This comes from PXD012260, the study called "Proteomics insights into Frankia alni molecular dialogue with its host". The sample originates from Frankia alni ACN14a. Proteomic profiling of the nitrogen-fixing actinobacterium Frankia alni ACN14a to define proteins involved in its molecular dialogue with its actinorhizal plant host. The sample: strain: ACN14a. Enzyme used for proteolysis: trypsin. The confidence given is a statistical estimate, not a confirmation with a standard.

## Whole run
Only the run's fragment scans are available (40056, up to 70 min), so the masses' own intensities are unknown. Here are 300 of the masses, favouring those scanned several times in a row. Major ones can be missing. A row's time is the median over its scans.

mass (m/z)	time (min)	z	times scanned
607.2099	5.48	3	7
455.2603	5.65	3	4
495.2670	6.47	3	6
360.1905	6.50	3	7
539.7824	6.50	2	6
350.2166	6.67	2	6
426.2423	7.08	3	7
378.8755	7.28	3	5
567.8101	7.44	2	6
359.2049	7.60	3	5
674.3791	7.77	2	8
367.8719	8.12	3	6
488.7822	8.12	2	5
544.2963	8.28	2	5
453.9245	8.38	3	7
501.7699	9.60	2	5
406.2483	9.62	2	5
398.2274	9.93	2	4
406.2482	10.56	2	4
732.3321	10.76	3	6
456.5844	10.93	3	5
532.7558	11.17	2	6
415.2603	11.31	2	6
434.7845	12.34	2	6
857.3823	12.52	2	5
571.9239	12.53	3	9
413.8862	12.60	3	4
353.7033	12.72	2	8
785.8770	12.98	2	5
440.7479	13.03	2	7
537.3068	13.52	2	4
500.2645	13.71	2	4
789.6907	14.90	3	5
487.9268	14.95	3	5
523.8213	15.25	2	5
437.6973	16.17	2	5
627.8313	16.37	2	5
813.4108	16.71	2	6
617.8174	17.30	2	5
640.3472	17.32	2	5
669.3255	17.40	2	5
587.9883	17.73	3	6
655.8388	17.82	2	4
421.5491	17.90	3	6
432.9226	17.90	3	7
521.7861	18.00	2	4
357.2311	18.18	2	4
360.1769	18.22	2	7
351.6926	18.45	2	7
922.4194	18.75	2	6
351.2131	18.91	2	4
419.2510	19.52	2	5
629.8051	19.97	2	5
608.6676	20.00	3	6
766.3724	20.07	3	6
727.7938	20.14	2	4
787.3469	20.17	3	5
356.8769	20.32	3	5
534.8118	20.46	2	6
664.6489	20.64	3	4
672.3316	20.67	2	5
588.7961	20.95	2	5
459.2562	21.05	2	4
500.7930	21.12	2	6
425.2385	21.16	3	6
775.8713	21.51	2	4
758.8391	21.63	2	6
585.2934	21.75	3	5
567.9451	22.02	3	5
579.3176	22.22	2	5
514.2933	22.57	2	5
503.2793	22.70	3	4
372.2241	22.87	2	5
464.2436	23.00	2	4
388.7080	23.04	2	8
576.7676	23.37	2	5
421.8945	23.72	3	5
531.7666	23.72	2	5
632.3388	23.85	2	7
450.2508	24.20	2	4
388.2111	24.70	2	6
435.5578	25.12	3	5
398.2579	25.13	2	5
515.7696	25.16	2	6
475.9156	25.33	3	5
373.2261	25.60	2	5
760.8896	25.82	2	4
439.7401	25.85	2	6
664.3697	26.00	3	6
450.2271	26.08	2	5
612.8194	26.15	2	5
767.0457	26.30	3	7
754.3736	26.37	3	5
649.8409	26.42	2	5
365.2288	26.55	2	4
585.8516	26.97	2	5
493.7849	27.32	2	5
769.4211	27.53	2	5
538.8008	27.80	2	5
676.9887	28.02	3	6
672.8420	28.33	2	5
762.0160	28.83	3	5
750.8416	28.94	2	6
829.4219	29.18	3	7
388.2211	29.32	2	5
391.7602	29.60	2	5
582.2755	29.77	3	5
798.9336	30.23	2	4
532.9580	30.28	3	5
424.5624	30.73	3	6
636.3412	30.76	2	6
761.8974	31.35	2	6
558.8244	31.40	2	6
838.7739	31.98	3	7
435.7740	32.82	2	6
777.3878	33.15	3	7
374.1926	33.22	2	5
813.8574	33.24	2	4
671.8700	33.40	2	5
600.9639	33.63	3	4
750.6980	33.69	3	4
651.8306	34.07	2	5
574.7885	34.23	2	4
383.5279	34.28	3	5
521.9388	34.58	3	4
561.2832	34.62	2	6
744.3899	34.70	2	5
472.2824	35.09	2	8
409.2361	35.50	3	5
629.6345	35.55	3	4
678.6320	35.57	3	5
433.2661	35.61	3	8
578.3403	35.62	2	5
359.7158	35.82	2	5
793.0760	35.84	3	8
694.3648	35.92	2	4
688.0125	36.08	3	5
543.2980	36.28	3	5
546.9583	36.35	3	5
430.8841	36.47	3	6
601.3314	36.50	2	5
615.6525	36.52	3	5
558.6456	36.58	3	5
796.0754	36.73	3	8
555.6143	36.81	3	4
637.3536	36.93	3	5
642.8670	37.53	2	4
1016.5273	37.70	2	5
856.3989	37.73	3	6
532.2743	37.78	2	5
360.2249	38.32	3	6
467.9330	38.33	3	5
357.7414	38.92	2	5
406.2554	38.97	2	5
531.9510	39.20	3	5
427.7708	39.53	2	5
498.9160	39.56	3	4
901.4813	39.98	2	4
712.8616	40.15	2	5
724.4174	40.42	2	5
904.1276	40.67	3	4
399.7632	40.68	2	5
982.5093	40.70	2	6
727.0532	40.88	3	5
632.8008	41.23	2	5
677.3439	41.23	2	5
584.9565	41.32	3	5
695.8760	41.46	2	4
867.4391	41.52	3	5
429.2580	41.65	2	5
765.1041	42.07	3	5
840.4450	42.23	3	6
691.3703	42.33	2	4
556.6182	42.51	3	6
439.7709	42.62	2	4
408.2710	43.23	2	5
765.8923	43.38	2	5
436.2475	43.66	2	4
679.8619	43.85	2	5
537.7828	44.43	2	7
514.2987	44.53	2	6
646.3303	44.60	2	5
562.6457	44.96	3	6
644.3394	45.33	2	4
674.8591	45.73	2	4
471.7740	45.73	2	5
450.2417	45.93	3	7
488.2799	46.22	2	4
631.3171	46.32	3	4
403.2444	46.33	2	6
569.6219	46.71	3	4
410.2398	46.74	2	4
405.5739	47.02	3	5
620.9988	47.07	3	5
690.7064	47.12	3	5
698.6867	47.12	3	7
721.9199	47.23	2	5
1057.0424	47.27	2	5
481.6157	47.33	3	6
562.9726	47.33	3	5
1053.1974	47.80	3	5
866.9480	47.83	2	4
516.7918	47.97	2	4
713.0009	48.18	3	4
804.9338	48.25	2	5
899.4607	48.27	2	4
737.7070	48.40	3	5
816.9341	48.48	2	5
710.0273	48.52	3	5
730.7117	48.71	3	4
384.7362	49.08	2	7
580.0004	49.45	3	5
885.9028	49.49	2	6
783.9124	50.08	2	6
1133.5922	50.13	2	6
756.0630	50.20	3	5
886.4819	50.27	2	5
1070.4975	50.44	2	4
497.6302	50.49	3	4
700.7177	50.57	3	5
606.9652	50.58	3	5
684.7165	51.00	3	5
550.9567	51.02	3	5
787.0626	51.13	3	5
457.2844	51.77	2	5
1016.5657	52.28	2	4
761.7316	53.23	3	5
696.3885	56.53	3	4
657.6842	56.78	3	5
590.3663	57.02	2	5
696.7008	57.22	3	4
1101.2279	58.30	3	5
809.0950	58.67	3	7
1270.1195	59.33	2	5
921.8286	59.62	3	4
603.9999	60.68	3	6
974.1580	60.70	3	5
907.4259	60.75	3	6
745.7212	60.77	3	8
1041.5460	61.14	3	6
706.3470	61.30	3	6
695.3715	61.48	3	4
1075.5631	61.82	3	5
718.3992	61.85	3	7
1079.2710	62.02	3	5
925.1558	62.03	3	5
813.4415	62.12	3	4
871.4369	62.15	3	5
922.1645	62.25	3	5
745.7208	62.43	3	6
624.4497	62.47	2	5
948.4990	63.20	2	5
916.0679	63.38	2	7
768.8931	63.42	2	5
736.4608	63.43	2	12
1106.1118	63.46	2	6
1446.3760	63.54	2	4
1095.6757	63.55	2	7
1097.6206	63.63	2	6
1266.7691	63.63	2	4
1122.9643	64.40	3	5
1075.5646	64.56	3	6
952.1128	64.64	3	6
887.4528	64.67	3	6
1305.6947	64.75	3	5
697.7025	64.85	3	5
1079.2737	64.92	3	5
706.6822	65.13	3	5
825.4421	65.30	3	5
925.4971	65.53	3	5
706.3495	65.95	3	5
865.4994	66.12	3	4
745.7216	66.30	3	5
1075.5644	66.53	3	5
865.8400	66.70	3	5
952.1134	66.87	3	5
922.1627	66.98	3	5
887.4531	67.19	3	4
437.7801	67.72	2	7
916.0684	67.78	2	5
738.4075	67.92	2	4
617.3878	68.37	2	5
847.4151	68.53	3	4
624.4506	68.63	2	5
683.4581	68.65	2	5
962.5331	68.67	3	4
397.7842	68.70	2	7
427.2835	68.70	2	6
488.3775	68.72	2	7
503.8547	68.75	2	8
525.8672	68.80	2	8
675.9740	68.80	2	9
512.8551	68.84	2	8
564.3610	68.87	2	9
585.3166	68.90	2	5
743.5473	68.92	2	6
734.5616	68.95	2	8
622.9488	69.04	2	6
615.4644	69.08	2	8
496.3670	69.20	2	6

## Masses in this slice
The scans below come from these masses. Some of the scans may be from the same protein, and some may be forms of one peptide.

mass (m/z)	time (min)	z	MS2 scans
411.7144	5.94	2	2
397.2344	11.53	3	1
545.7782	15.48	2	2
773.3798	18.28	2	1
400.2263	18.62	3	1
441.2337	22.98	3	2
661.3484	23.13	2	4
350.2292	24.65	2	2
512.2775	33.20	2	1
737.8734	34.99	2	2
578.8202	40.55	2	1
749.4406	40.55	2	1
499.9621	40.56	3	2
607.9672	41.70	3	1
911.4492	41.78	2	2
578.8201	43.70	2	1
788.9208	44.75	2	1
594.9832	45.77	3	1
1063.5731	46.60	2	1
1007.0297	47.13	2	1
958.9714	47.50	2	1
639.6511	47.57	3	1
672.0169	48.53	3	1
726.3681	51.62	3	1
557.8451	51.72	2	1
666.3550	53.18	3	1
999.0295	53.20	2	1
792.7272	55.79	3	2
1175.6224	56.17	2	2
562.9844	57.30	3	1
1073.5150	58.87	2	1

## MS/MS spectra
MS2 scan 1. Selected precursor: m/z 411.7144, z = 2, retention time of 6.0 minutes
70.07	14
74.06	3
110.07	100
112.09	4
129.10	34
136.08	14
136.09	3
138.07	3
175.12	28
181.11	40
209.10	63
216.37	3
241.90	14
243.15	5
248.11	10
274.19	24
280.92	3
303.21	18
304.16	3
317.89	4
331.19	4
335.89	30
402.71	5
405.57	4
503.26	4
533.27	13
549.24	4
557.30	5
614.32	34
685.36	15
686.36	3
Top hit: HAGPGEVR 99%
What each peak is: 70.07 -> immonium P | 110.07 -> immonium H | 112.09 -> immonium R-NH3 | 175.12 -> y(1) | 181.11 -> a(2) | 209.10 -> b(2) | 248.11 -> b(3)-H2O | 274.19 -> y(2) | 402.71 -> prec-H2O++ | 549.24 -> b(6) | 557.30 -> y(5) | 614.32 -> y(6) | 685.36 -> y(7)

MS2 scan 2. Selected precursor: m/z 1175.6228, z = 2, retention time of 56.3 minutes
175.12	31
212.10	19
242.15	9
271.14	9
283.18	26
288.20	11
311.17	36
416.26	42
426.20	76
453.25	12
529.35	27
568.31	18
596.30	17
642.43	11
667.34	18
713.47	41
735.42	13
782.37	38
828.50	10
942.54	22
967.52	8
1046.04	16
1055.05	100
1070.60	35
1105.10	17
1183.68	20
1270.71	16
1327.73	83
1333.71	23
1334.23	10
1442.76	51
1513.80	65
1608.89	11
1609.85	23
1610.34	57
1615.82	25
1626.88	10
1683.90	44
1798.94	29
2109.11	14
Top hit: AAVPGGVDGLADGSIQNDALLGAIR 99%
What each peak is: 175.12 -> y(1) | 212.10 -> int. PGG | 242.15 -> b(3) | 288.20 -> y(2) | 311.17 -> int. VPGG | 416.26 -> y(4) | 426.20 -> int. PGGVD | 453.25 -> b(6) | 529.35 -> y(5) | 642.43 -> y(6) | 667.34 -> b(8) | 713.47 -> y(7) | 828.50 -> y(8) | 942.54 -> y(9) | 1046.04 -> y(22)-H2O++ | 1055.05 -> y(22)++ | 1070.60 -> y(10) | 1183.68 -> y(11) | 1270.71 -> y(12) | 1327.73 -> y(13) | 1442.76 -> y(14) | 1513.80 -> y(15) | 1609.85 -> y(16)-NH3 | 1626.88 -> y(16) | 1683.90 -> y(17) | 1798.94 -> y(18) | 2109.11 -> y(22)

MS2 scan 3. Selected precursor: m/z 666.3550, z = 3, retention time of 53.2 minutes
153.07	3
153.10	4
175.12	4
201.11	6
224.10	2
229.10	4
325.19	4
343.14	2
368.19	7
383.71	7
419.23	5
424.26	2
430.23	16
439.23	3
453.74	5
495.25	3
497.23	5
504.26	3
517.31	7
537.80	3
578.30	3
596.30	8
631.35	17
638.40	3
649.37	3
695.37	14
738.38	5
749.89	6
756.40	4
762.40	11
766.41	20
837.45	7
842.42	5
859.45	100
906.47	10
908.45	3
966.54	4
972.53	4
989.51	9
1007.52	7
Top hit: VPAGVGDVAASTLPMNGLTAR 99%
What each peak is: 175.12 -> y(1) | 201.11 -> int. PM-CO | 229.10 -> int. PM | 325.19 -> b(4) | 343.14 -> int. PMN | 424.26 -> b(5) | 430.23 -> y(8)++ | 497.23 -> int. PAGVGD | 517.31 -> y(5) | 578.30 -> b(7)-H2O | 596.30 -> b(7) | 631.35 -> y(6) | 695.37 -> b(8) | 749.89 -> y(15)-H2O++ | 762.40 -> y(7) | 766.41 -> b(9) | 837.45 -> b(10) | 842.42 -> y(8)-NH3 | 859.45 -> y(8) | 906.47 -> b(11)-H2O | 972.53 -> y(9) | 1007.52 -> b(12)-H2O

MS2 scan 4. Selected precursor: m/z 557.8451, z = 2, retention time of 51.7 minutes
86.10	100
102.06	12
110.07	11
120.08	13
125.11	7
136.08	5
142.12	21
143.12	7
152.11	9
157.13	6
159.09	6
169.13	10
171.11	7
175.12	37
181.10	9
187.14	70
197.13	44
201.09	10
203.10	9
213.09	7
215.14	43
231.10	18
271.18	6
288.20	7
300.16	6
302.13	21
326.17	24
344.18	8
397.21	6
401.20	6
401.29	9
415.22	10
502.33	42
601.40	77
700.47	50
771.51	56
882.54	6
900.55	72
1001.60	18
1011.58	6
Top hit: LTEAVVTLLR 99%
What each peak is: 86.10 -> immonium L/I | 102.06 -> immonium E | 143.12 -> int. AV-CO | 171.11 -> int. AV | 175.12 -> y(1) | 187.14 -> a(2) | 197.13 -> b(2)-H2O | 201.09 -> int. EA | 203.10 -> int. TE-CO | 213.09 -> int. TE-H2O | 215.14 -> b(2) | 231.10 -> int. TE | 271.18 -> y(2)-NH3 | 288.20 -> y(2) | 300.16 -> int. EAV | 302.13 -> int. TEA | 326.17 -> b(3)-H2O | 344.18 -> b(3) | 397.21 -> b(4)-H2O | 401.20 -> int. TEAV | 401.29 -> y(3) | 415.22 -> b(4) | 502.33 -> y(4) | 601.40 -> y(5) | 700.47 -> y(6) | 771.51 -> y(7) | 882.54 -> y(8)-H2O | 900.55 -> y(8) | 1001.60 -> y(9)

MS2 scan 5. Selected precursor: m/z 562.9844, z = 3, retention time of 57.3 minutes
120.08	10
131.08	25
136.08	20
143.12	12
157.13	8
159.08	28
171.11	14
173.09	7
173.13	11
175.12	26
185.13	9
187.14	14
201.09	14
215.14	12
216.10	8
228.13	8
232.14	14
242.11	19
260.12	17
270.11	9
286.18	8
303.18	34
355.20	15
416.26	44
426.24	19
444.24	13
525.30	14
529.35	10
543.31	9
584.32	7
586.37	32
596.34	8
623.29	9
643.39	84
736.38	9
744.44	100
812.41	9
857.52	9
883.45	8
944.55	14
Top hit: SATLAVAESITGGLLAGR 99%
What each peak is: 131.08 -> a(2) | 143.12 -> int. AV-CO | 157.13 -> int. LA-CO | 159.08 -> b(2) | 171.11 -> int. AV | 173.09 -> int. AT | 175.12 -> y(1) | 185.13 -> int. LA | 187.14 -> int. TL-CO | 201.09 -> int. AE | 215.14 -> int. TL | 216.10 -> int. TGG | 228.13 -> int. GGL | 232.14 -> y(2) | 242.11 -> b(3)-H2O | 260.12 -> b(3) | 286.18 -> int. ATL | 303.18 -> y(3) | 355.20 -> b(4)-H2O | 416.26 -> y(4) | 426.24 -> b(5)-H2O | 444.24 -> b(5) | 525.30 -> b(6)-H2O | 529.35 -> y(5) | 543.31 -> b(6) | 586.37 -> y(6) | 596.34 -> b(7)-H2O | 643.39 -> y(7) | 744.44 -> y(8) | 812.41 -> b(9)-H2O | 857.52 -> y(9) | 944.55 -> y(10)

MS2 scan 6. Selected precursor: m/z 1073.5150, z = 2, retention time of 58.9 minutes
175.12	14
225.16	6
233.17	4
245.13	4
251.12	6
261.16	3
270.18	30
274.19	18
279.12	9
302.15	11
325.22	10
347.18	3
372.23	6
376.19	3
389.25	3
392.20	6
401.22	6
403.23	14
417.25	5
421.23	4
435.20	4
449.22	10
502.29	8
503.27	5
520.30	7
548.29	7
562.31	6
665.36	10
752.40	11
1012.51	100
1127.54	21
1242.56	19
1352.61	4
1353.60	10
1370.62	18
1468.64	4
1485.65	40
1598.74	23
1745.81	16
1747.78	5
Top hit: VGLMFLDQDDPYSYVEVR 99%
What each peak is: 175.12 -> y(1) | 233.17 -> int. FL-CO | 245.13 -> int. LM | 251.12 -> int. MF-CO | 261.16 -> int. FL | 270.18 -> b(3) | 274.19 -> y(2) | 279.12 -> int. MF | 302.15 -> int. GLM | 376.19 -> int. FLD | 392.20 -> int. LMF | 401.22 -> b(4) | 403.23 -> y(3) | 449.22 -> int. GLMF | 502.29 -> y(4) | 520.30 -> a(5) | 548.29 -> b(5) | 665.36 -> y(5) | 752.40 -> y(6) | 1012.51 -> y(8) | 1127.54 -> y(9) | 1242.56 -> y(10) | 1352.61 -> y(11)-H2O | 1353.60 -> y(11)-NH3 | 1370.62 -> y(11) | 1468.64 -> y(12)-NH3 | 1485.65 -> y(12) | 1598.74 -> y(13) | 1745.81 -> y(14)

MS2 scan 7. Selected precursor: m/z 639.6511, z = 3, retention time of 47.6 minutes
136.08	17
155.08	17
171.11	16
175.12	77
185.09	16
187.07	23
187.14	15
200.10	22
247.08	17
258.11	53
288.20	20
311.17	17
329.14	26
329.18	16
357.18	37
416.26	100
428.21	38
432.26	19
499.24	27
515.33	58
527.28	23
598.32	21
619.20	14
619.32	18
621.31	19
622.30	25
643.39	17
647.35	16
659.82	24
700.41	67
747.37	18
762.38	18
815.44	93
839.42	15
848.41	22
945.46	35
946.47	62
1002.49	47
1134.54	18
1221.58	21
Top hit: ADAVVMTGGLGPTQDDLTR 90%
What each peak is: 175.12 -> y(1) | 187.07 -> b(2) | 258.11 -> b(3) | 329.18 -> a(4) | 357.18 -> b(4) | 747.37 -> y(6) | 848.41 -> y(7) | 945.46 -> y(8) | 1002.49 -> y(9)
Another precursor seems to contribute: AGAEVVAPSGMMDGQVGAIR [z=3] - 200.10 -> b(3) | 288.20 -> y(2) | 329.14 -> b(4) | 416.26 -> y(4) | 428.21 -> b(5) | 515.33 -> y(5) | 527.28 -> b(6) | 598.32 -> b(7) | 643.39 -> y(6) | 700.41 -> y(7) | 815.44 -> y(8) | 839.42 -> b(10) | 946.47 -> y(9) | 1134.54 -> y(11) | 1221.58 -> y(12)

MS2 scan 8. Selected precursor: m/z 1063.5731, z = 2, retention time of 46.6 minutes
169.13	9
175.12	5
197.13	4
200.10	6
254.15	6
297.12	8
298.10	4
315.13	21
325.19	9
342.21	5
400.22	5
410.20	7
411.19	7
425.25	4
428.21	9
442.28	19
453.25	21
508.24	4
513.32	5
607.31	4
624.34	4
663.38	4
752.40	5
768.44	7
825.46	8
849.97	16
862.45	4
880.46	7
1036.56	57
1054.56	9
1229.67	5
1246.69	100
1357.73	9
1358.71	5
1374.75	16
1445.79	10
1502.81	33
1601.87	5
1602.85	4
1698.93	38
Top hit: QADLPVGAQPLPNGPGTAPGIR 99%
What each peak is: 169.13 -> int. PV-CO | 175.12 -> y(1) | 197.13 -> int. PV | 200.10 -> b(2) | 254.15 -> int. PVG | 297.12 -> b(3)-H2O | 298.10 -> b(3)-NH3 | 315.13 -> b(3) | 325.19 -> int. LPN | 400.22 -> a(4) | 410.20 -> b(4)-H2O | 411.19 -> b(4)-NH3 | 425.25 -> y(4)-NH3 | 428.21 -> b(4) | 442.28 -> y(4) | 453.25 -> int. PVGAQ | 508.24 -> b(5)-NH3 | 513.32 -> y(5) | 607.31 -> b(6)-NH3 | 624.34 -> b(6) | 752.40 -> b(8) | 768.44 -> y(8) | 825.46 -> y(9) | 849.97 -> y(18)++ | 862.45 -> b(9)-H2O | 880.46 -> b(9) | 1036.56 -> y(11) | 1054.56 -> prec-H2O++ | 1229.67 -> y(13)-NH3 | 1246.69 -> y(13) | 1357.73 -> y(14)-NH3 | 1358.71 -> b(14) | 1374.75 -> y(14) | 1445.79 -> y(15) | 1502.81 -> y(16) | 1601.87 -> y(17) | 1698.93 -> y(18)

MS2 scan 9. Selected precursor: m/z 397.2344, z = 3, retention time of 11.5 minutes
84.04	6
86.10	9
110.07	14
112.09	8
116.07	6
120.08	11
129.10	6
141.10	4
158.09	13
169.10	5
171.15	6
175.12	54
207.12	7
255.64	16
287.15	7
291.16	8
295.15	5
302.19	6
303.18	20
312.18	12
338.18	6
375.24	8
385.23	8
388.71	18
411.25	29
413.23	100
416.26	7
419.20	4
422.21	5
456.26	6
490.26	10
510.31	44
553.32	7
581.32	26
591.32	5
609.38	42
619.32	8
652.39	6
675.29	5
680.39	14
Top hit: RAGQPAVVVHR 99%
What each peak is: 84.04 -> immonium Q-NH3 | 110.07 -> immonium H | 112.09 -> immonium R-NH3 | 141.10 -> int. PA-CO | 158.09 -> y(1)-NH3 | 169.10 -> int. PA | 175.12 -> y(1) | 207.12 -> b(4)++ | 255.64 -> b(5)++ | 291.16 -> b(6)++ | 295.15 -> y(2)-NH3 | 312.18 -> y(2) | 385.23 -> a(4) | 411.25 -> y(3) | 413.23 -> b(4) | 510.31 -> y(4) | 553.32 -> a(6) | 581.32 -> b(6) | 609.38 -> y(5)

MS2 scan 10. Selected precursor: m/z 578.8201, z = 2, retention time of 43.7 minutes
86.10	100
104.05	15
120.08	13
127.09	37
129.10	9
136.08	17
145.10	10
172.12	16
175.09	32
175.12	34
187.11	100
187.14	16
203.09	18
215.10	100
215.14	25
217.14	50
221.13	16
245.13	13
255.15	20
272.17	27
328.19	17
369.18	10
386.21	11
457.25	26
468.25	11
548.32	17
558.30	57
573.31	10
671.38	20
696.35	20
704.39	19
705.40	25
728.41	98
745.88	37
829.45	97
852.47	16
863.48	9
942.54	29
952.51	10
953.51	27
Top hit: DVLTGLTANPR 99%
What each peak is: 86.10 -> immonium L/I | 175.12 -> y(1) | 187.11 -> a(2) | 187.14 -> int. LT-CO | 215.10 -> b(2) | 215.14 -> int. LT | 255.15 -> y(2)-NH3 | 272.17 -> y(2) | 328.19 -> b(3) | 386.21 -> y(3) | 457.25 -> y(4) | 558.30 -> y(5) | 671.38 -> y(6) | 728.41 -> y(7) | 829.45 -> y(8) | 942.54 -> y(9)

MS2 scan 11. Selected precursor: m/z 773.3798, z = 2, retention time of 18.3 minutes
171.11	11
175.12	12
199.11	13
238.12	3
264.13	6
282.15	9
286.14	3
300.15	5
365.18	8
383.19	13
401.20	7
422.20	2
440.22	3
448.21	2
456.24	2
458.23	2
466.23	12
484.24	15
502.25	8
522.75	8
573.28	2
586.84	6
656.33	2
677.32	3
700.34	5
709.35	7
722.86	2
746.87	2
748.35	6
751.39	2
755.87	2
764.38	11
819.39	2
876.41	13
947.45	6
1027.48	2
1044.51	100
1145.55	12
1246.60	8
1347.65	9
Top hit: TPTTTPAGAAGTTGADR 99%
What each peak is: 171.11 -> a(2) | 175.12 -> y(1) | 199.11 -> b(2) | 282.15 -> b(3)-H2O | 300.15 -> b(3) | 383.19 -> b(4)-H2O | 401.20 -> b(4) | 484.24 -> b(5)-H2O | 502.25 -> b(5) | 522.75 -> y(12)++ | 573.28 -> y(13)++ | 677.32 -> y(7) | 709.35 -> b(8)-H2O | 722.86 -> y(16)++ | 748.35 -> y(8) | 764.38 -> prec-H2O++ | 819.39 -> y(9) | 876.41 -> y(10) | 947.45 -> y(11) | 1027.48 -> y(12)-NH3 | 1044.51 -> y(12) | 1145.55 -> y(13) | 1246.60 -> y(14) | 1347.65 -> y(15)

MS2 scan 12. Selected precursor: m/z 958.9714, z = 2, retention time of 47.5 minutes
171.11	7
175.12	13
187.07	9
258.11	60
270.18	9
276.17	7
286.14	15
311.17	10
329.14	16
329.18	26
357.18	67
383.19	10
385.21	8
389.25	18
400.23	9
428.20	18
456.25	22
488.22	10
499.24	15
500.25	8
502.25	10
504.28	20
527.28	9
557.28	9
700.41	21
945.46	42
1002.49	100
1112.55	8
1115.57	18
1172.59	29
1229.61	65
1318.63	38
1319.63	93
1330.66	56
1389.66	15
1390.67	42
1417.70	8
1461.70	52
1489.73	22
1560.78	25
The same neutral mass as scan 7, in a different charge state and at about the same time. Shared peaks include that scan's b(2), b(3), b(4), y(1), y(8) and y(9).
Top hit: ADAVVMTGGLGPTQDDLTR 99%
What each peak is: 171.11 -> int. AV | 175.12 -> y(1) | 187.07 -> b(2) | 258.11 -> b(3) | 270.18 -> int. AVV | 276.17 -> y(2) | 286.14 -> int. DAV | 329.18 -> a(4) | 357.18 -> b(4) | 385.21 -> int. DAVV | 389.25 -> y(3) | 456.25 -> b(5) | 504.28 -> y(4) | 945.46 -> y(8) | 1002.49 -> y(9) | 1115.57 -> y(10) | 1172.59 -> y(11) | 1229.61 -> y(12) | 1330.66 -> y(13) | 1461.70 -> y(14) | 1560.78 -> y(15)
Another precursor seems to contribute: AGAEVVAPSGMMDGQVGAIR [z=2] - 329.14 -> b(4) | 527.28 -> b(6) | 700.41 -> y(7) | 1318.63 -> y(13) | 1389.66 -> y(14)

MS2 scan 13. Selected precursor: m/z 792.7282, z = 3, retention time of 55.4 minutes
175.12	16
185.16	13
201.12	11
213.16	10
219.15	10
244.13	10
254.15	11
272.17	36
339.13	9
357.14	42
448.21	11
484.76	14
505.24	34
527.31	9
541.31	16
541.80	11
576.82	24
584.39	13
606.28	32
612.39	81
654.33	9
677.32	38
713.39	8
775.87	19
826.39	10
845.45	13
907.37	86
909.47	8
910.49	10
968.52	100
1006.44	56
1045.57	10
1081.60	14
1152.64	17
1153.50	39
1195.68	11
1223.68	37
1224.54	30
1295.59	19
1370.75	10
Top hit: RTLAGLPGSDIAAFVDDATGGSRE 90%
What each peak is: 357.14 -> int. PGSD | 448.21 -> y(4) | 484.76 -> b(10)++ | 505.24 -> y(5) | 576.82 -> b(12)++ | 584.39 -> a(6) | 606.28 -> y(6) | 612.39 -> b(6) | 677.32 -> y(7) | 907.37 -> y(9) | 968.52 -> b(10) | 1006.44 -> y(10) | 1081.60 -> b(11) | 1152.64 -> b(12) | 1195.68 -> a(13) | 1223.68 -> b(13) | 1224.54 -> y(12) | 1295.59 -> y(13) | 1370.75 -> b(14)

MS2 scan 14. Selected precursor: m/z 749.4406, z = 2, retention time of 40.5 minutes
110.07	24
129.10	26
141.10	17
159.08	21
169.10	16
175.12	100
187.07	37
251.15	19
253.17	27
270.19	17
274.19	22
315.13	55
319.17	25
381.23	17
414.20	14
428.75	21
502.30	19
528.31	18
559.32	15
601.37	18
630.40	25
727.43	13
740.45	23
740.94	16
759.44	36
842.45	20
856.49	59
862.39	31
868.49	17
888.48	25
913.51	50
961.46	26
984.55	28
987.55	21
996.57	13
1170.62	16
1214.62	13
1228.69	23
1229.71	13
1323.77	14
Top hit: LRQLVEEGALTLR 99%
What each peak is: 175.12 -> y(1) | 253.17 -> b(2)-NH3 | 270.19 -> b(2) | 381.23 -> b(3)-NH3 | 630.40 -> y(6) | 740.45 -> prec-H2O++ | 740.94 -> prec-NH3++ | 759.44 -> y(7) | 868.49 -> b(7) | 888.48 -> y(8) | 987.55 -> y(9) | 996.57 -> b(9) | 1228.69 -> y(11) | 1323.77 -> b(12)

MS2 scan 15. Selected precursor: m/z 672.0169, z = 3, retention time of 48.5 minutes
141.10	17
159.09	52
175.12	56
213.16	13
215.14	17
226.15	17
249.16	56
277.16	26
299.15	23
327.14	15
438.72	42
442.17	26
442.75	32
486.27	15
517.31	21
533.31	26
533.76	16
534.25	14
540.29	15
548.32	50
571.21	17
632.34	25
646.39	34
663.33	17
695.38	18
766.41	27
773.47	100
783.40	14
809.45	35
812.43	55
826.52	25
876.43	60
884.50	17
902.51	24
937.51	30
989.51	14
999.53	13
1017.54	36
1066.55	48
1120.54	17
Relative to scan 3, the neutral mass is about 16.99 Da heavier. The peaks in common include scan 3's b(8), b(9), y(1) and y(5). Moved by the same mass, divided by the ion's charge: that scan's y(8) to 876.43, y(8)++ to 438.72, y(9) to 989.51.
Top hit: VPAGVGDVAASTLPM[+15.9949]N[+0.9840]GLTAR 90%
What each peak is: 175.12 -> y(1) | 438.72 -> y(8)++ | 517.31 -> y(5) | 632.34 -> y(6) | 695.38 -> b(8) | 766.41 -> b(9) | 812.43 -> y(8)-CH4SO | 876.43 -> y(8) | 989.51 -> y(9)

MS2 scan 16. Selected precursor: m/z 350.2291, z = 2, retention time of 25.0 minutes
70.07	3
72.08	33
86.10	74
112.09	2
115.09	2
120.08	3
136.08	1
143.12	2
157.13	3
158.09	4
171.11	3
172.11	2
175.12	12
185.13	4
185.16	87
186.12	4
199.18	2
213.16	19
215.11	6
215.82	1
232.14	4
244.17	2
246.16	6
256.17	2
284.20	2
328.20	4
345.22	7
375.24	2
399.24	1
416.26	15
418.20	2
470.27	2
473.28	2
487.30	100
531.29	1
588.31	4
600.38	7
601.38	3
Top hit: VIAAIGR 95%
What each peak is: 72.08 -> immonium V | 86.10 -> immonium L/I | 112.09 -> immonium R-NH3 | 143.12 -> int. IG-CO | 157.13 -> int. IA-CO | 158.09 -> y(1)-NH3 | 171.11 -> int. IG | 175.12 -> y(1) | 185.13 -> int. IA | 185.16 -> a(2) | 213.16 -> b(2) | 215.11 -> y(2)-NH3 | 232.14 -> y(2) | 256.17 -> int. IAA | 284.20 -> b(3) | 328.20 -> y(3)-NH3 | 345.22 -> y(3) | 399.24 -> y(4)-NH3 | 416.26 -> y(4) | 470.27 -> y(5)-NH3 | 487.30 -> y(5) | 600.38 -> y(6)

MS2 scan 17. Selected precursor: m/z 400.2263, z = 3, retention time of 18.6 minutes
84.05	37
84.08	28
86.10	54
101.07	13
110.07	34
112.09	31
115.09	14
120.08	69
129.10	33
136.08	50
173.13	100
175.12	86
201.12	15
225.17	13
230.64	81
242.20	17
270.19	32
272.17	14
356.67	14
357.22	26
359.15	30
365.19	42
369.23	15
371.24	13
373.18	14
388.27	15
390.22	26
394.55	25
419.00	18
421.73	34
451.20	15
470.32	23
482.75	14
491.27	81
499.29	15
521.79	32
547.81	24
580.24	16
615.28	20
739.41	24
Top hit: SLRLPGDRER 99%
What each peak is: 84.05 -> immonium E-H2O | 86.10 -> immonium L/I | 112.09 -> immonium R-NH3 | 173.13 -> a(2) | 175.12 -> y(1) | 201.12 -> b(2) | 230.64 -> y(3)++ | 242.20 -> int. LR-CO | 270.19 -> int. LR | 356.67 -> y(6)-NH3++ | 357.22 -> b(3) | 365.19 -> y(6)++ | 394.55 -> prec-NH3+++ | 421.73 -> y(7)++ | 491.27 -> y(8)-NH3++ | 547.81 -> y(9)-NH3++ | 615.28 -> y(5)-NH3 | 739.41 -> b(7)

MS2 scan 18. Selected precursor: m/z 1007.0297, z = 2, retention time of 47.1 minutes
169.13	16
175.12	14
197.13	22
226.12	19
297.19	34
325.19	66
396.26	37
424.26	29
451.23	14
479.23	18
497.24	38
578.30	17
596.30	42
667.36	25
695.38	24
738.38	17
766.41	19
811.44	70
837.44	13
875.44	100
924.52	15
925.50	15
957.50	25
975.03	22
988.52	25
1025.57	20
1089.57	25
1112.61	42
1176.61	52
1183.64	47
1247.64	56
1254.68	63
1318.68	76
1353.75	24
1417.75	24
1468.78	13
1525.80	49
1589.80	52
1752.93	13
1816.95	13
Relative to scan 15, the neutral mass is about 0.98 Da lighter. The peaks in common include that scan's b(8), b(9) and y(1). Shifted by that mass: scan 15's y(8) to 875.44, y(9) to 988.52.
Top hit: VPAGVGDVAASTLPM[+15.9949]NGLTAR 99%
What each peak is: 169.13 -> a(2) | 175.12 -> y(1) | 197.13 -> b(2) | 226.12 -> int. PAG | 297.19 -> a(4) | 325.19 -> b(4) | 396.26 -> a(5) | 424.26 -> b(5) | 497.24 -> int. PAGVGD | 578.30 -> b(7)-H2O | 596.30 -> b(7) | 695.38 -> b(8) | 766.41 -> b(9) | 811.44 -> y(8)-CH4SO | 837.44 -> b(10) | 875.44 -> y(8) | 924.52 -> y(9)-CH4SO | 925.50 -> y(20)-CH4SO++ | 957.50 -> y(20)++ | 975.03 -> prec-CH4SO++ | 988.52 -> y(9) | 1025.57 -> y(10)-CH4SO | 1089.57 -> y(10) | 1112.61 -> y(11)-CH4SO | 1176.61 -> y(11) | 1183.64 -> y(12)-CH4SO | 1247.64 -> y(12) | 1254.68 -> y(13)-CH4SO | 1318.68 -> y(13) | 1353.75 -> y(14)-CH4SO | 1417.75 -> y(14) | 1468.78 -> y(15)-CH4SO | 1525.80 -> y(16)-CH4SO | 1589.80 -> y(16) | 1752.93 -> y(19)-CH4SO

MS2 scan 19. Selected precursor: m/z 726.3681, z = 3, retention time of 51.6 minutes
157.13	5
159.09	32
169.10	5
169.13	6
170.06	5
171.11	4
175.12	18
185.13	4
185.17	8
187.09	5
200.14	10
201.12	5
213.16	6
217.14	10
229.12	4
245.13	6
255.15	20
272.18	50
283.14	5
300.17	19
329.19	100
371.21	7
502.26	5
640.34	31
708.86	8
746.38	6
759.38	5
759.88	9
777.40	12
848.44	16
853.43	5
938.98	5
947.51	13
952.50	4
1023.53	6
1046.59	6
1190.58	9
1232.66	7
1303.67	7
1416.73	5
Top hit: WLATWSQADAVVAHPVDPGR at M+1 99%
What each peak is: 157.13 -> int. LA-CO | 159.09 -> immonium W | 171.11 -> int. AV | 175.12 -> y(1) | 185.13 -> int. LA | 272.18 -> a(2) | 300.17 -> b(2) | 329.19 -> y(3) | 371.21 -> b(3) | 640.34 -> y(6) | 759.38 -> y(7)-H2O | 759.88 -> y(15)++ | 777.40 -> y(7) | 848.44 -> y(8) | 938.98 -> y(18)++ | 947.51 -> y(9) | 1046.59 -> y(10) | 1232.66 -> y(12) | 1303.67 -> y(13)

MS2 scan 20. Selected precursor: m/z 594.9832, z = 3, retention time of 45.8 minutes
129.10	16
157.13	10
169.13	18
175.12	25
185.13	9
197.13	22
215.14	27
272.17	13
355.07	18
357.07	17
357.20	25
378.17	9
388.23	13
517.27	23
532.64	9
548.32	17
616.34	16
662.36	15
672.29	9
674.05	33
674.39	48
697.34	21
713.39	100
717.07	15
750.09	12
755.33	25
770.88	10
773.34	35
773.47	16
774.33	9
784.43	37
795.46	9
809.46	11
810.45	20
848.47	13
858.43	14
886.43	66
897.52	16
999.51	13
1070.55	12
Top hit: DRAEAETLIAPVEAAAR 99%
What each peak is: 157.13 -> int. IA-CO | 169.13 -> int. PV-CO | 175.12 -> y(1) | 185.13 -> int. IA | 197.13 -> int. PV | 215.14 -> int. TL | 357.20 -> y(7)++ | 378.17 -> b(7)-H2O++ | 388.23 -> y(4) | 517.27 -> y(5) | 616.34 -> y(6) | 672.29 -> b(6) | 713.39 -> y(7) | 755.33 -> b(7)-H2O | 773.34 -> b(7) | 784.43 -> y(8) | 858.43 -> a(8) | 886.43 -> b(8) | 897.52 -> y(9) | 999.51 -> b(9) | 1070.55 -> b(10)

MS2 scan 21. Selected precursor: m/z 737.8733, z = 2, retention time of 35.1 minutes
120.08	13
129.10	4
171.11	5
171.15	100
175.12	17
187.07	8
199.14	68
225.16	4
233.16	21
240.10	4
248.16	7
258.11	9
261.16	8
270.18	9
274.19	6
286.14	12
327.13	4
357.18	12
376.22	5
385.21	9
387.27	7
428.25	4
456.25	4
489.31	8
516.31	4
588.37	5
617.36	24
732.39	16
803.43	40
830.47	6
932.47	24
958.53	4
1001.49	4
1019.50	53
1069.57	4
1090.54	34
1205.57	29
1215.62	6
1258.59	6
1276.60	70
Top hit: VVADASEADTELVR 99%
What each peak is: 171.11 -> int. VA | 171.15 -> a(2) | 175.12 -> y(1) | 187.07 -> int. AD | 199.14 -> b(2) | 258.11 -> int. ADA | 270.18 -> b(3) | 274.19 -> y(2) | 286.14 -> int. VAD | 357.18 -> int. VADA | 385.21 -> b(4) | 387.27 -> y(3) | 428.25 -> a(5) | 456.25 -> b(5) | 516.31 -> y(4) | 617.36 -> y(5) | 732.39 -> y(6) | 803.43 -> y(7) | 932.47 -> y(8) | 1001.49 -> y(9)-H2O | 1019.50 -> y(9) | 1090.54 -> y(10) | 1205.57 -> y(11) | 1258.59 -> y(12)-H2O | 1276.60 -> y(12)
Another precursor seems to contribute: FLEQQNQVLQTK [z=2] - 248.16 -> y(2) | 261.16 -> b(2) | 376.22 -> y(3) | 489.31 -> y(4) | 588.37 -> y(5) | 830.47 -> y(7) | 958.53 -> y(8)

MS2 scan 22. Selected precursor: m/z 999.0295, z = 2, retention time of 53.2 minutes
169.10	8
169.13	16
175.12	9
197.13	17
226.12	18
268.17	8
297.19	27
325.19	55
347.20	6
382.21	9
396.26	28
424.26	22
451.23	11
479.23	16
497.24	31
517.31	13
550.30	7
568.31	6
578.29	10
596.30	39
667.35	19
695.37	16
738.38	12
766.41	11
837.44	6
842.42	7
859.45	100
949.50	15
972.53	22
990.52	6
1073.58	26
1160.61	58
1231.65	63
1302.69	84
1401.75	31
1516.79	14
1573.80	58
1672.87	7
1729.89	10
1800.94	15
Same neutral mass as scan 3, at another charge and at about the same time. Recurring here: scan 3's b(7), b(8), b(9), b(10), y(1), y(5), y(8) and y(9).
Top hit: VPAGVGDVAASTLPMNGLTAR 99%
What each peak is: 169.10 -> int. PA | 169.13 -> a(2) | 175.12 -> y(1) | 197.13 -> b(2) | 226.12 -> int. PAG | 268.17 -> b(3) | 297.19 -> a(4) | 325.19 -> b(4) | 347.20 -> y(3) | 396.26 -> a(5) | 424.26 -> b(5) | 497.24 -> int. PAGVGD | 517.31 -> y(5) | 568.31 -> a(7) | 578.29 -> b(7)-H2O | 596.30 -> b(7) | 695.37 -> b(8) | 766.41 -> b(9) | 837.44 -> b(10) | 842.42 -> y(8)-NH3 | 859.45 -> y(8) | 949.50 -> y(20)++ | 972.53 -> y(9) | 990.52 -> prec-NH3++ | 1073.58 -> y(10) | 1160.61 -> y(11) | 1231.65 -> y(12) | 1302.69 -> y(13) | 1401.75 -> y(14) | 1516.79 -> y(15) | 1573.80 -> y(16) | 1672.87 -> y(17) | 1729.89 -> y(18) | 1800.94 -> y(19)

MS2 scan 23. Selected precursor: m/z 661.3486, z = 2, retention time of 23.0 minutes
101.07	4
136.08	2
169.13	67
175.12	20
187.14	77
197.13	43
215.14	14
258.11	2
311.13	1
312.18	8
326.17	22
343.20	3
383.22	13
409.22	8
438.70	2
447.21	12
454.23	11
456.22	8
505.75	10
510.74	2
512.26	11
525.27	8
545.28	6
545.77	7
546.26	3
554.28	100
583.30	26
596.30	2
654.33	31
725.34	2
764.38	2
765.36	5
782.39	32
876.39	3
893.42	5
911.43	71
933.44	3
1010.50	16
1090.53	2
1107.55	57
Top hit: TIPVEQAAEAHR 99%
What each peak is: 101.07 -> immonium Q | 175.12 -> y(1) | 187.14 -> a(2) | 197.13 -> b(2)-H2O | 215.14 -> b(2) | 258.11 -> int. EQ | 312.18 -> y(2) | 326.17 -> int. PVE | 383.22 -> y(3) | 447.21 -> y(8)-H2O++ | 454.23 -> int. PVEQ | 456.22 -> y(8)++ | 505.75 -> y(9)++ | 512.26 -> y(4) | 525.27 -> int. PVEQA | 545.28 -> y(10)-H2O++ | 545.77 -> y(10)-NH3++ | 554.28 -> y(10)++ | 583.30 -> y(5) | 654.33 -> y(6) | 764.38 -> y(7)-H2O | 765.36 -> y(7)-NH3 | 782.39 -> y(7) | 893.42 -> y(8)-H2O | 911.43 -> y(8) | 1090.53 -> y(10)-NH3 | 1107.55 -> y(10)

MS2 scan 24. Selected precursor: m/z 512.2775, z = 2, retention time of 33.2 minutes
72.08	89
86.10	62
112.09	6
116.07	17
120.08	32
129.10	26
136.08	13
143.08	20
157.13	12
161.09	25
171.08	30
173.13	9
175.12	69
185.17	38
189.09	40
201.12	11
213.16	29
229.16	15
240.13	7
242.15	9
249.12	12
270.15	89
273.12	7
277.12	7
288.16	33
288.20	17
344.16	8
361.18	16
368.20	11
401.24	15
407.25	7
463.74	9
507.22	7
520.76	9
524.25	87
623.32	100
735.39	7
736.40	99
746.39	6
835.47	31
Top hit: STVLVYADR 99%
What each peak is: 72.08 -> immonium V | 86.10 -> immonium L/I | 112.09 -> immonium R-NH3 | 136.08 -> immonium Y | 161.09 -> a(2) | 171.08 -> b(2)-H2O | 173.13 -> int. TV-CO | 175.12 -> y(1) | 185.17 -> int. VL-CO | 189.09 -> b(2) | 201.12 -> int. TV | 213.16 -> int. VL | 270.15 -> b(3)-H2O | 273.12 -> y(2)-NH3 | 288.16 -> b(3) | 344.16 -> y(3)-NH3 | 361.18 -> y(3) | 401.24 -> b(4) | 507.22 -> y(4)-NH3 | 524.25 -> y(4) | 623.32 -> y(5) | 736.40 -> y(6) | 835.47 -> y(7)

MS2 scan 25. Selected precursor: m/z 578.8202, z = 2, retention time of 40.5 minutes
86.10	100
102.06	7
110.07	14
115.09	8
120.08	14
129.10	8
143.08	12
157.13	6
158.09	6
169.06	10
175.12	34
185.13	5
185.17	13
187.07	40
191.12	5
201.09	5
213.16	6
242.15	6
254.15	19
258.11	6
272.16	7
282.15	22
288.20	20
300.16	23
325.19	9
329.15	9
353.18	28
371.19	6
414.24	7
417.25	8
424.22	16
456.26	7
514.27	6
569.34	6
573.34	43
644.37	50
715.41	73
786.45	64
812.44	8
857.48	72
Top hit: EGIAAAAGVELR 99%
What each peak is: 86.10 -> immonium L/I | 102.06 -> a(1) | 115.09 -> int. AA-CO | 143.08 -> int. AA | 157.13 -> int. IA-CO | 158.09 -> y(1)-NH3 | 169.06 -> b(2)-H2O | 175.12 -> y(1) | 185.13 -> int. IA | 187.07 -> b(2) | 242.15 -> int. GIA | 272.16 -> a(3) | 282.15 -> b(3)-H2O | 288.20 -> y(2) | 300.16 -> b(3) | 353.18 -> b(4)-H2O | 371.19 -> b(4) | 417.25 -> y(3) | 424.22 -> b(5)-H2O | 573.34 -> y(5) | 644.37 -> y(6) | 715.41 -> y(7) | 786.45 -> y(8) | 857.48 -> y(9)

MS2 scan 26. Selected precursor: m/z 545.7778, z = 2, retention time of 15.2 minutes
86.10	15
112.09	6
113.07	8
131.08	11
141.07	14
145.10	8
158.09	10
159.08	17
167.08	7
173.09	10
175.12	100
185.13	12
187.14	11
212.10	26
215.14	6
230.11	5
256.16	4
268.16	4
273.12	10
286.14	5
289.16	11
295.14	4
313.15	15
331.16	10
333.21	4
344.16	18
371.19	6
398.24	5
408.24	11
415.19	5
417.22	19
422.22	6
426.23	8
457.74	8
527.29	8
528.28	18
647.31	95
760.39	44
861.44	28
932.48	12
Top hit: GTATLTEQGGR 99%
What each peak is: 86.10 -> immonium L/I | 112.09 -> immonium R-NH3 | 131.08 -> a(2) | 141.07 -> b(2)-H2O | 145.10 -> int. TA-CO | 158.09 -> y(1)-NH3 | 159.08 -> b(2) | 173.09 -> int. TA | 175.12 -> y(1) | 187.14 -> int. TL-CO | 212.10 -> b(3)-H2O | 215.14 -> int. TL | 230.11 -> b(3) | 289.16 -> y(3) | 313.15 -> b(4)-H2O | 331.16 -> b(4) | 417.22 -> y(4) | 422.22 -> y(8)-H2O++ | 426.23 -> b(5)-H2O | 457.74 -> y(9)-H2O++ | 527.29 -> b(6)-H2O | 647.31 -> y(6) | 760.39 -> y(7) | 861.44 -> y(8) | 932.48 -> y(9)

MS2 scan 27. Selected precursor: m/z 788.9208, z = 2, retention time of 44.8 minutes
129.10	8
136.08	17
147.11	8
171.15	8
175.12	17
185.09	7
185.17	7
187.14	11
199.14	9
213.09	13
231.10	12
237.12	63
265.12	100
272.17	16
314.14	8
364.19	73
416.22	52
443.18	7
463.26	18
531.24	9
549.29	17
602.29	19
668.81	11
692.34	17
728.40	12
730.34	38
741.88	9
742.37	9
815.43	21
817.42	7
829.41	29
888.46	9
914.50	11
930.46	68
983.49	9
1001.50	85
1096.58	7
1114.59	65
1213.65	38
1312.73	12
Top hit: TYVVLATVQADGSPR 99%
What each peak is: 136.08 -> immonium Y | 171.15 -> int. VV-CO | 175.12 -> y(1) | 185.09 -> int. SP | 199.14 -> int. VV | 237.12 -> a(2) | 265.12 -> b(2) | 272.17 -> y(2) | 364.19 -> b(3) | 416.22 -> y(4) | 463.26 -> b(4) | 602.29 -> y(6) | 730.34 -> y(7) | 829.41 -> y(8) | 930.46 -> y(9) | 983.49 -> y(10)-H2O | 1001.50 -> y(10) | 1096.58 -> y(11)-H2O | 1114.59 -> y(11) | 1213.65 -> y(12) | 1312.73 -> y(13)

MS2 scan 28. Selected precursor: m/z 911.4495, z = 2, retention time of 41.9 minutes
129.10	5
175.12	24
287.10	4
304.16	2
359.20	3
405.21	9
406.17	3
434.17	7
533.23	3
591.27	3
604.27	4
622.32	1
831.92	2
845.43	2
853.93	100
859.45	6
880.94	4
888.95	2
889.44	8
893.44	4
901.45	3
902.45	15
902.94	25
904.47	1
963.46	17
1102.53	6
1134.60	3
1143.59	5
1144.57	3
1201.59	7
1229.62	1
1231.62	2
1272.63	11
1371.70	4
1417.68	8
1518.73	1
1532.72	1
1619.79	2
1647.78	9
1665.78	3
Top hit: DGGGFVAVRPFQGETER 99%
What each peak is: 175.12 -> y(1) | 287.10 -> b(4) | 304.16 -> y(2) | 405.21 -> y(3) | 406.17 -> a(5) | 434.17 -> b(5) | 533.23 -> b(6) | 591.27 -> y(5) | 604.27 -> b(7) | 845.43 -> y(16)-NH3++ | 853.93 -> y(16)++ | 859.45 -> b(9) | 902.45 -> prec-H2O++ | 902.94 -> prec-NH3++ | 963.46 -> y(8) | 1102.53 -> y(9)-NH3 | 1201.59 -> y(10)-NH3 | 1231.62 -> b(12) | 1272.63 -> y(11)-NH3 | 1371.70 -> y(12)-NH3 | 1417.68 -> b(14) | 1518.73 -> b(15) | 1619.79 -> a(16) | 1647.78 -> b(16)

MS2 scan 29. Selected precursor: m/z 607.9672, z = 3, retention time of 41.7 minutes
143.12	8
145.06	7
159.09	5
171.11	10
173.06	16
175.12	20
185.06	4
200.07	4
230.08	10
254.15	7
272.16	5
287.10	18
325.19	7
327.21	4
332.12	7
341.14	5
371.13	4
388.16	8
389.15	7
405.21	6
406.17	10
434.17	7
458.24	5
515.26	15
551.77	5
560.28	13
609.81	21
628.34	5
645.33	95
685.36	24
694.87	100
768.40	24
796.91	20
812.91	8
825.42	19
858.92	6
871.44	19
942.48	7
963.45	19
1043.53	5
Same neutral mass as scan 28, in a different charge state and at about the same time. Shared peaks include scan 28's b(4), b(5), y(1), y(3) and y(8).
Top hit: DGGGFVAVRPFQGETER 99%
What each peak is: 143.12 -> int. VA-CO | 145.06 -> a(2) | 171.11 -> int. VA | 173.06 -> b(2) | 175.12 -> y(1) | 230.08 -> b(3) | 287.10 -> b(4) | 327.21 -> int. AVR | 405.21 -> y(3) | 406.17 -> a(5) | 434.17 -> b(5) | 551.77 -> y(9)-NH3++ | 560.28 -> y(9)++ | 609.81 -> y(10)++ | 645.33 -> y(11)++ | 694.87 -> y(12)++ | 768.40 -> y(13)++ | 796.91 -> y(14)++ | 825.42 -> y(15)++ | 963.45 -> y(8)

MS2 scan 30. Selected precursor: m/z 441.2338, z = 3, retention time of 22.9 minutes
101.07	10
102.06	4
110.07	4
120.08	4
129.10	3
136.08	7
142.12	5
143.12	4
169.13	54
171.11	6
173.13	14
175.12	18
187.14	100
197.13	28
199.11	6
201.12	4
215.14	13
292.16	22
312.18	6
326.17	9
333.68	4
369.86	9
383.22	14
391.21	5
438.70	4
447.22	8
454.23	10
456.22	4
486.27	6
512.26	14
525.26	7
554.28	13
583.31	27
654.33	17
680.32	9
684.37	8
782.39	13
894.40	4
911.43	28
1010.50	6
The same neutral mass as scan 23, in a different charge state and at about the same time. Shared peaks include scan 23's y(2), y(3), y(4), y(6), y(7), y(8), y(8)++ and y(10)++.
Top hit: TIPVEQAAEAHR 99%
What each peak is: 101.07 -> immonium Q | 102.06 -> immonium E | 110.07 -> immonium H | 175.12 -> y(1) | 187.14 -> a(2) | 197.13 -> b(2)-H2O | 215.14 -> b(2) | 312.18 -> y(2) | 326.17 -> int. PVE | 369.86 -> y(10)+++ | 383.22 -> y(3) | 447.22 -> y(8)-H2O++ | 454.23 -> int. PVEQ | 456.22 -> y(8)++ | 512.26 -> y(4) | 525.26 -> int. PVEQA | 554.28 -> y(10)++ | 654.33 -> y(6) | 782.39 -> y(7) | 894.40 -> y(8)-NH3 | 911.43 -> y(8)

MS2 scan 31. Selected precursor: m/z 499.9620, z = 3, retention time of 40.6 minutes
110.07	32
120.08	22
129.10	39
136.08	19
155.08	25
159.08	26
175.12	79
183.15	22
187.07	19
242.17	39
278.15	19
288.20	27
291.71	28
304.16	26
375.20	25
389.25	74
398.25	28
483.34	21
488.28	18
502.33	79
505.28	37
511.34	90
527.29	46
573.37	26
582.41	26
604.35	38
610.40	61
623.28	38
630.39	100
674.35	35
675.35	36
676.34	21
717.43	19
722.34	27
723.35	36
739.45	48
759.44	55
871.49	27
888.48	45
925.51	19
The same neutral mass as scan 14, at another charge and at about the same time. Shared peaks include that scan's y(1), y(6), y(7) and y(8).
Top hit: LRQLVEEGALTLR 99%
What each peak is: 159.08 -> int. EG-CO | 175.12 -> y(1) | 187.07 -> int. EG | 288.20 -> y(2) | 389.25 -> y(3) | 398.25 -> b(3) | 483.34 -> a(4) | 502.33 -> y(4) | 511.34 -> b(4) | 573.37 -> y(5) | 582.41 -> a(5) | 610.40 -> b(5) | 630.39 -> y(6) | 739.45 -> b(6) | 759.44 -> y(7) | 888.48 -> y(8) | 925.51 -> b(8)
Another precursor seems to contribute: GGKVNAVGPLVGAVMK [z=3] - 278.15 -> y(2) | 505.28 -> y(5) | 527.29 -> b(6) | 604.35 -> y(6) | 717.43 -> y(7)

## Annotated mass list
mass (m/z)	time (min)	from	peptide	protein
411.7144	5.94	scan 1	HAGPGEVR	Zinc-binding oxidoreductase (Q0RQ40)
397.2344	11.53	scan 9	RAGQPAVVVHR	CinA-like protein (Q0RDV2)
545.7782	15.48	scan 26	GTATLTEQGGR	Pyridoxamine 5'-phosphate oxidase N-terminal domain-containing protein (Q0RBN9)
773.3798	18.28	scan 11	TPTTTPAGAAGTTGADR	egtD
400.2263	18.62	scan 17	SLRLPGDRER	CinA-like protein (Q0RDV2)
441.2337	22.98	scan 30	TIPVEQAAEAHR	Zinc-binding oxidoreductase (Q0RQ40)
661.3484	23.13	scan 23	TIPVEQAAEAHR	Zinc-binding oxidoreductase (Q0RQ40)
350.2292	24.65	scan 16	VIAAIGR	Two-component system response regulator (Q0RFI4)
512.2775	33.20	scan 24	STVLVYADR	Two-component system response regulator (Q0RFI4)
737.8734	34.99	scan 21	VVADASEADTELVR	Zinc-binding oxidoreductase (Q0RQ40)
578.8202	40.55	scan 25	EGIAAAAGVELR	CinA-like protein (Q0RDV2)
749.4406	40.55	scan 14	LRQLVEEGALTLR	Zinc-binding oxidoreductase (Q0RQ40)
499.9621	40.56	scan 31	LRQLVEEGALTLR	Zinc-binding oxidoreductase (Q0RQ40)
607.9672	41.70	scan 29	DGGGFVAVRPFQGETER	Zinc-binding oxidoreductase (Q0RQ40)
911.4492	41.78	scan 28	DGGGFVAVRPFQGETER	Zinc-binding oxidoreductase (Q0RQ40)
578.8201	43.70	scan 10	DVLTGLTANPR	egtD
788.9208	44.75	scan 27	TYVVLATVQADGSPR	Pyridoxamine 5'-phosphate oxidase N-terminal domain-containing protein (Q0RBN9)
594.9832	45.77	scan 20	DRAEAETLIAPVEAAAR	CinA-like protein (Q0RDV2)
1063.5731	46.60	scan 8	QADLPVGAQPLPNGPGTAPGIR	CinA-like protein (Q0RDV2)
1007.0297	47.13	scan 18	VPAGVGDVAASTLPM[+15.9949]NGLTAR	Zinc-binding oxidoreductase (Q0RQ40)
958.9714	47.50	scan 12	ADAVVMTGGLGPTQDDLTR	CinA-like protein (Q0RDV2)
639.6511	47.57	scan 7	ADAVVMTGGLGPTQDDLTR	CinA-like protein (Q0RDV2)
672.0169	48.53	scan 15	VPAGVGDVAASTLPM[+15.9949]N[+0.9840]GLTAR	Zinc-binding oxidoreductase (Q0RQ40)
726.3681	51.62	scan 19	WLATWSQADAVVAHPVDPGR at M+1	Two-component system response regulator (Q0RFI4)
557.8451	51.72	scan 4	LTEAVVTLLR	Two-component system response regulator (Q0RFI4)
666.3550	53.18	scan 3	VPAGVGDVAASTLPMNGLTAR	Zinc-binding oxidoreductase (Q0RQ40)
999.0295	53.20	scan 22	VPAGVGDVAASTLPMNGLTAR	Zinc-binding oxidoreductase (Q0RQ40)
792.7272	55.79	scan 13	RTLAGLPGSDIAAFVDDATGGSRE	CinA-like protein (Q0RDV2)
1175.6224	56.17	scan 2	AAVPGGVDGLADGSIQNDALLGAIR	Zinc-binding oxidoreductase (Q0RQ40)
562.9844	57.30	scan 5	SATLAVAESITGGLLAGR	CinA-like protein (Q0RDV2)
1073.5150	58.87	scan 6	VGLMFLDQDDPYSYVEVR	Pyridoxamine 5'-phosphate oxidase N-terminal domain-containing protein (Q0RBN9)

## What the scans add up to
- Scans 1, 2, 3, 14, 15, 18, 21, 22, 23, 28, 29, 30 and 31: 7 peptides of Zinc-binding oxidoreductase (FRAAL1683, Q0RQ40). These scans cover residues 21-28, 113-133, 171-184, 204-245, 267-279 and 283-294 of its 309 residues.
- Scans 4, 16, 19 and 24: 4 peptides of Two-component system response regulator (FRAAL5119, Q0RFI4). These scans cover residues 2-10, 17-23 and 94-123 of its 142 residues.
- Scans 5, 7, 8, 9, 12, 13, 17, 20 and 25: 8 peptides of CinA-like protein (FRAAL5732, Q0RDV2). These scans cover residues 60-90, 121-142, 175-185, 235-251, 278-295, 390-399 and 414-437 of its 437 residues.
- Scans 6, 26 and 27: 3 peptides of Pyridoxamine 5'-phosphate oxidase N-terminal domain-containing protein (FRAAL6522, Q0RBN9). These scans cover residues 9-23 and 56-84 of its 122 residues.
- Scans 10 and 11: 2 peptides of Histidine N-alpha-methyltransferase (egtD, Q0RAS4). These scans cover residues 16-32 and 84-94 of its 393 residues.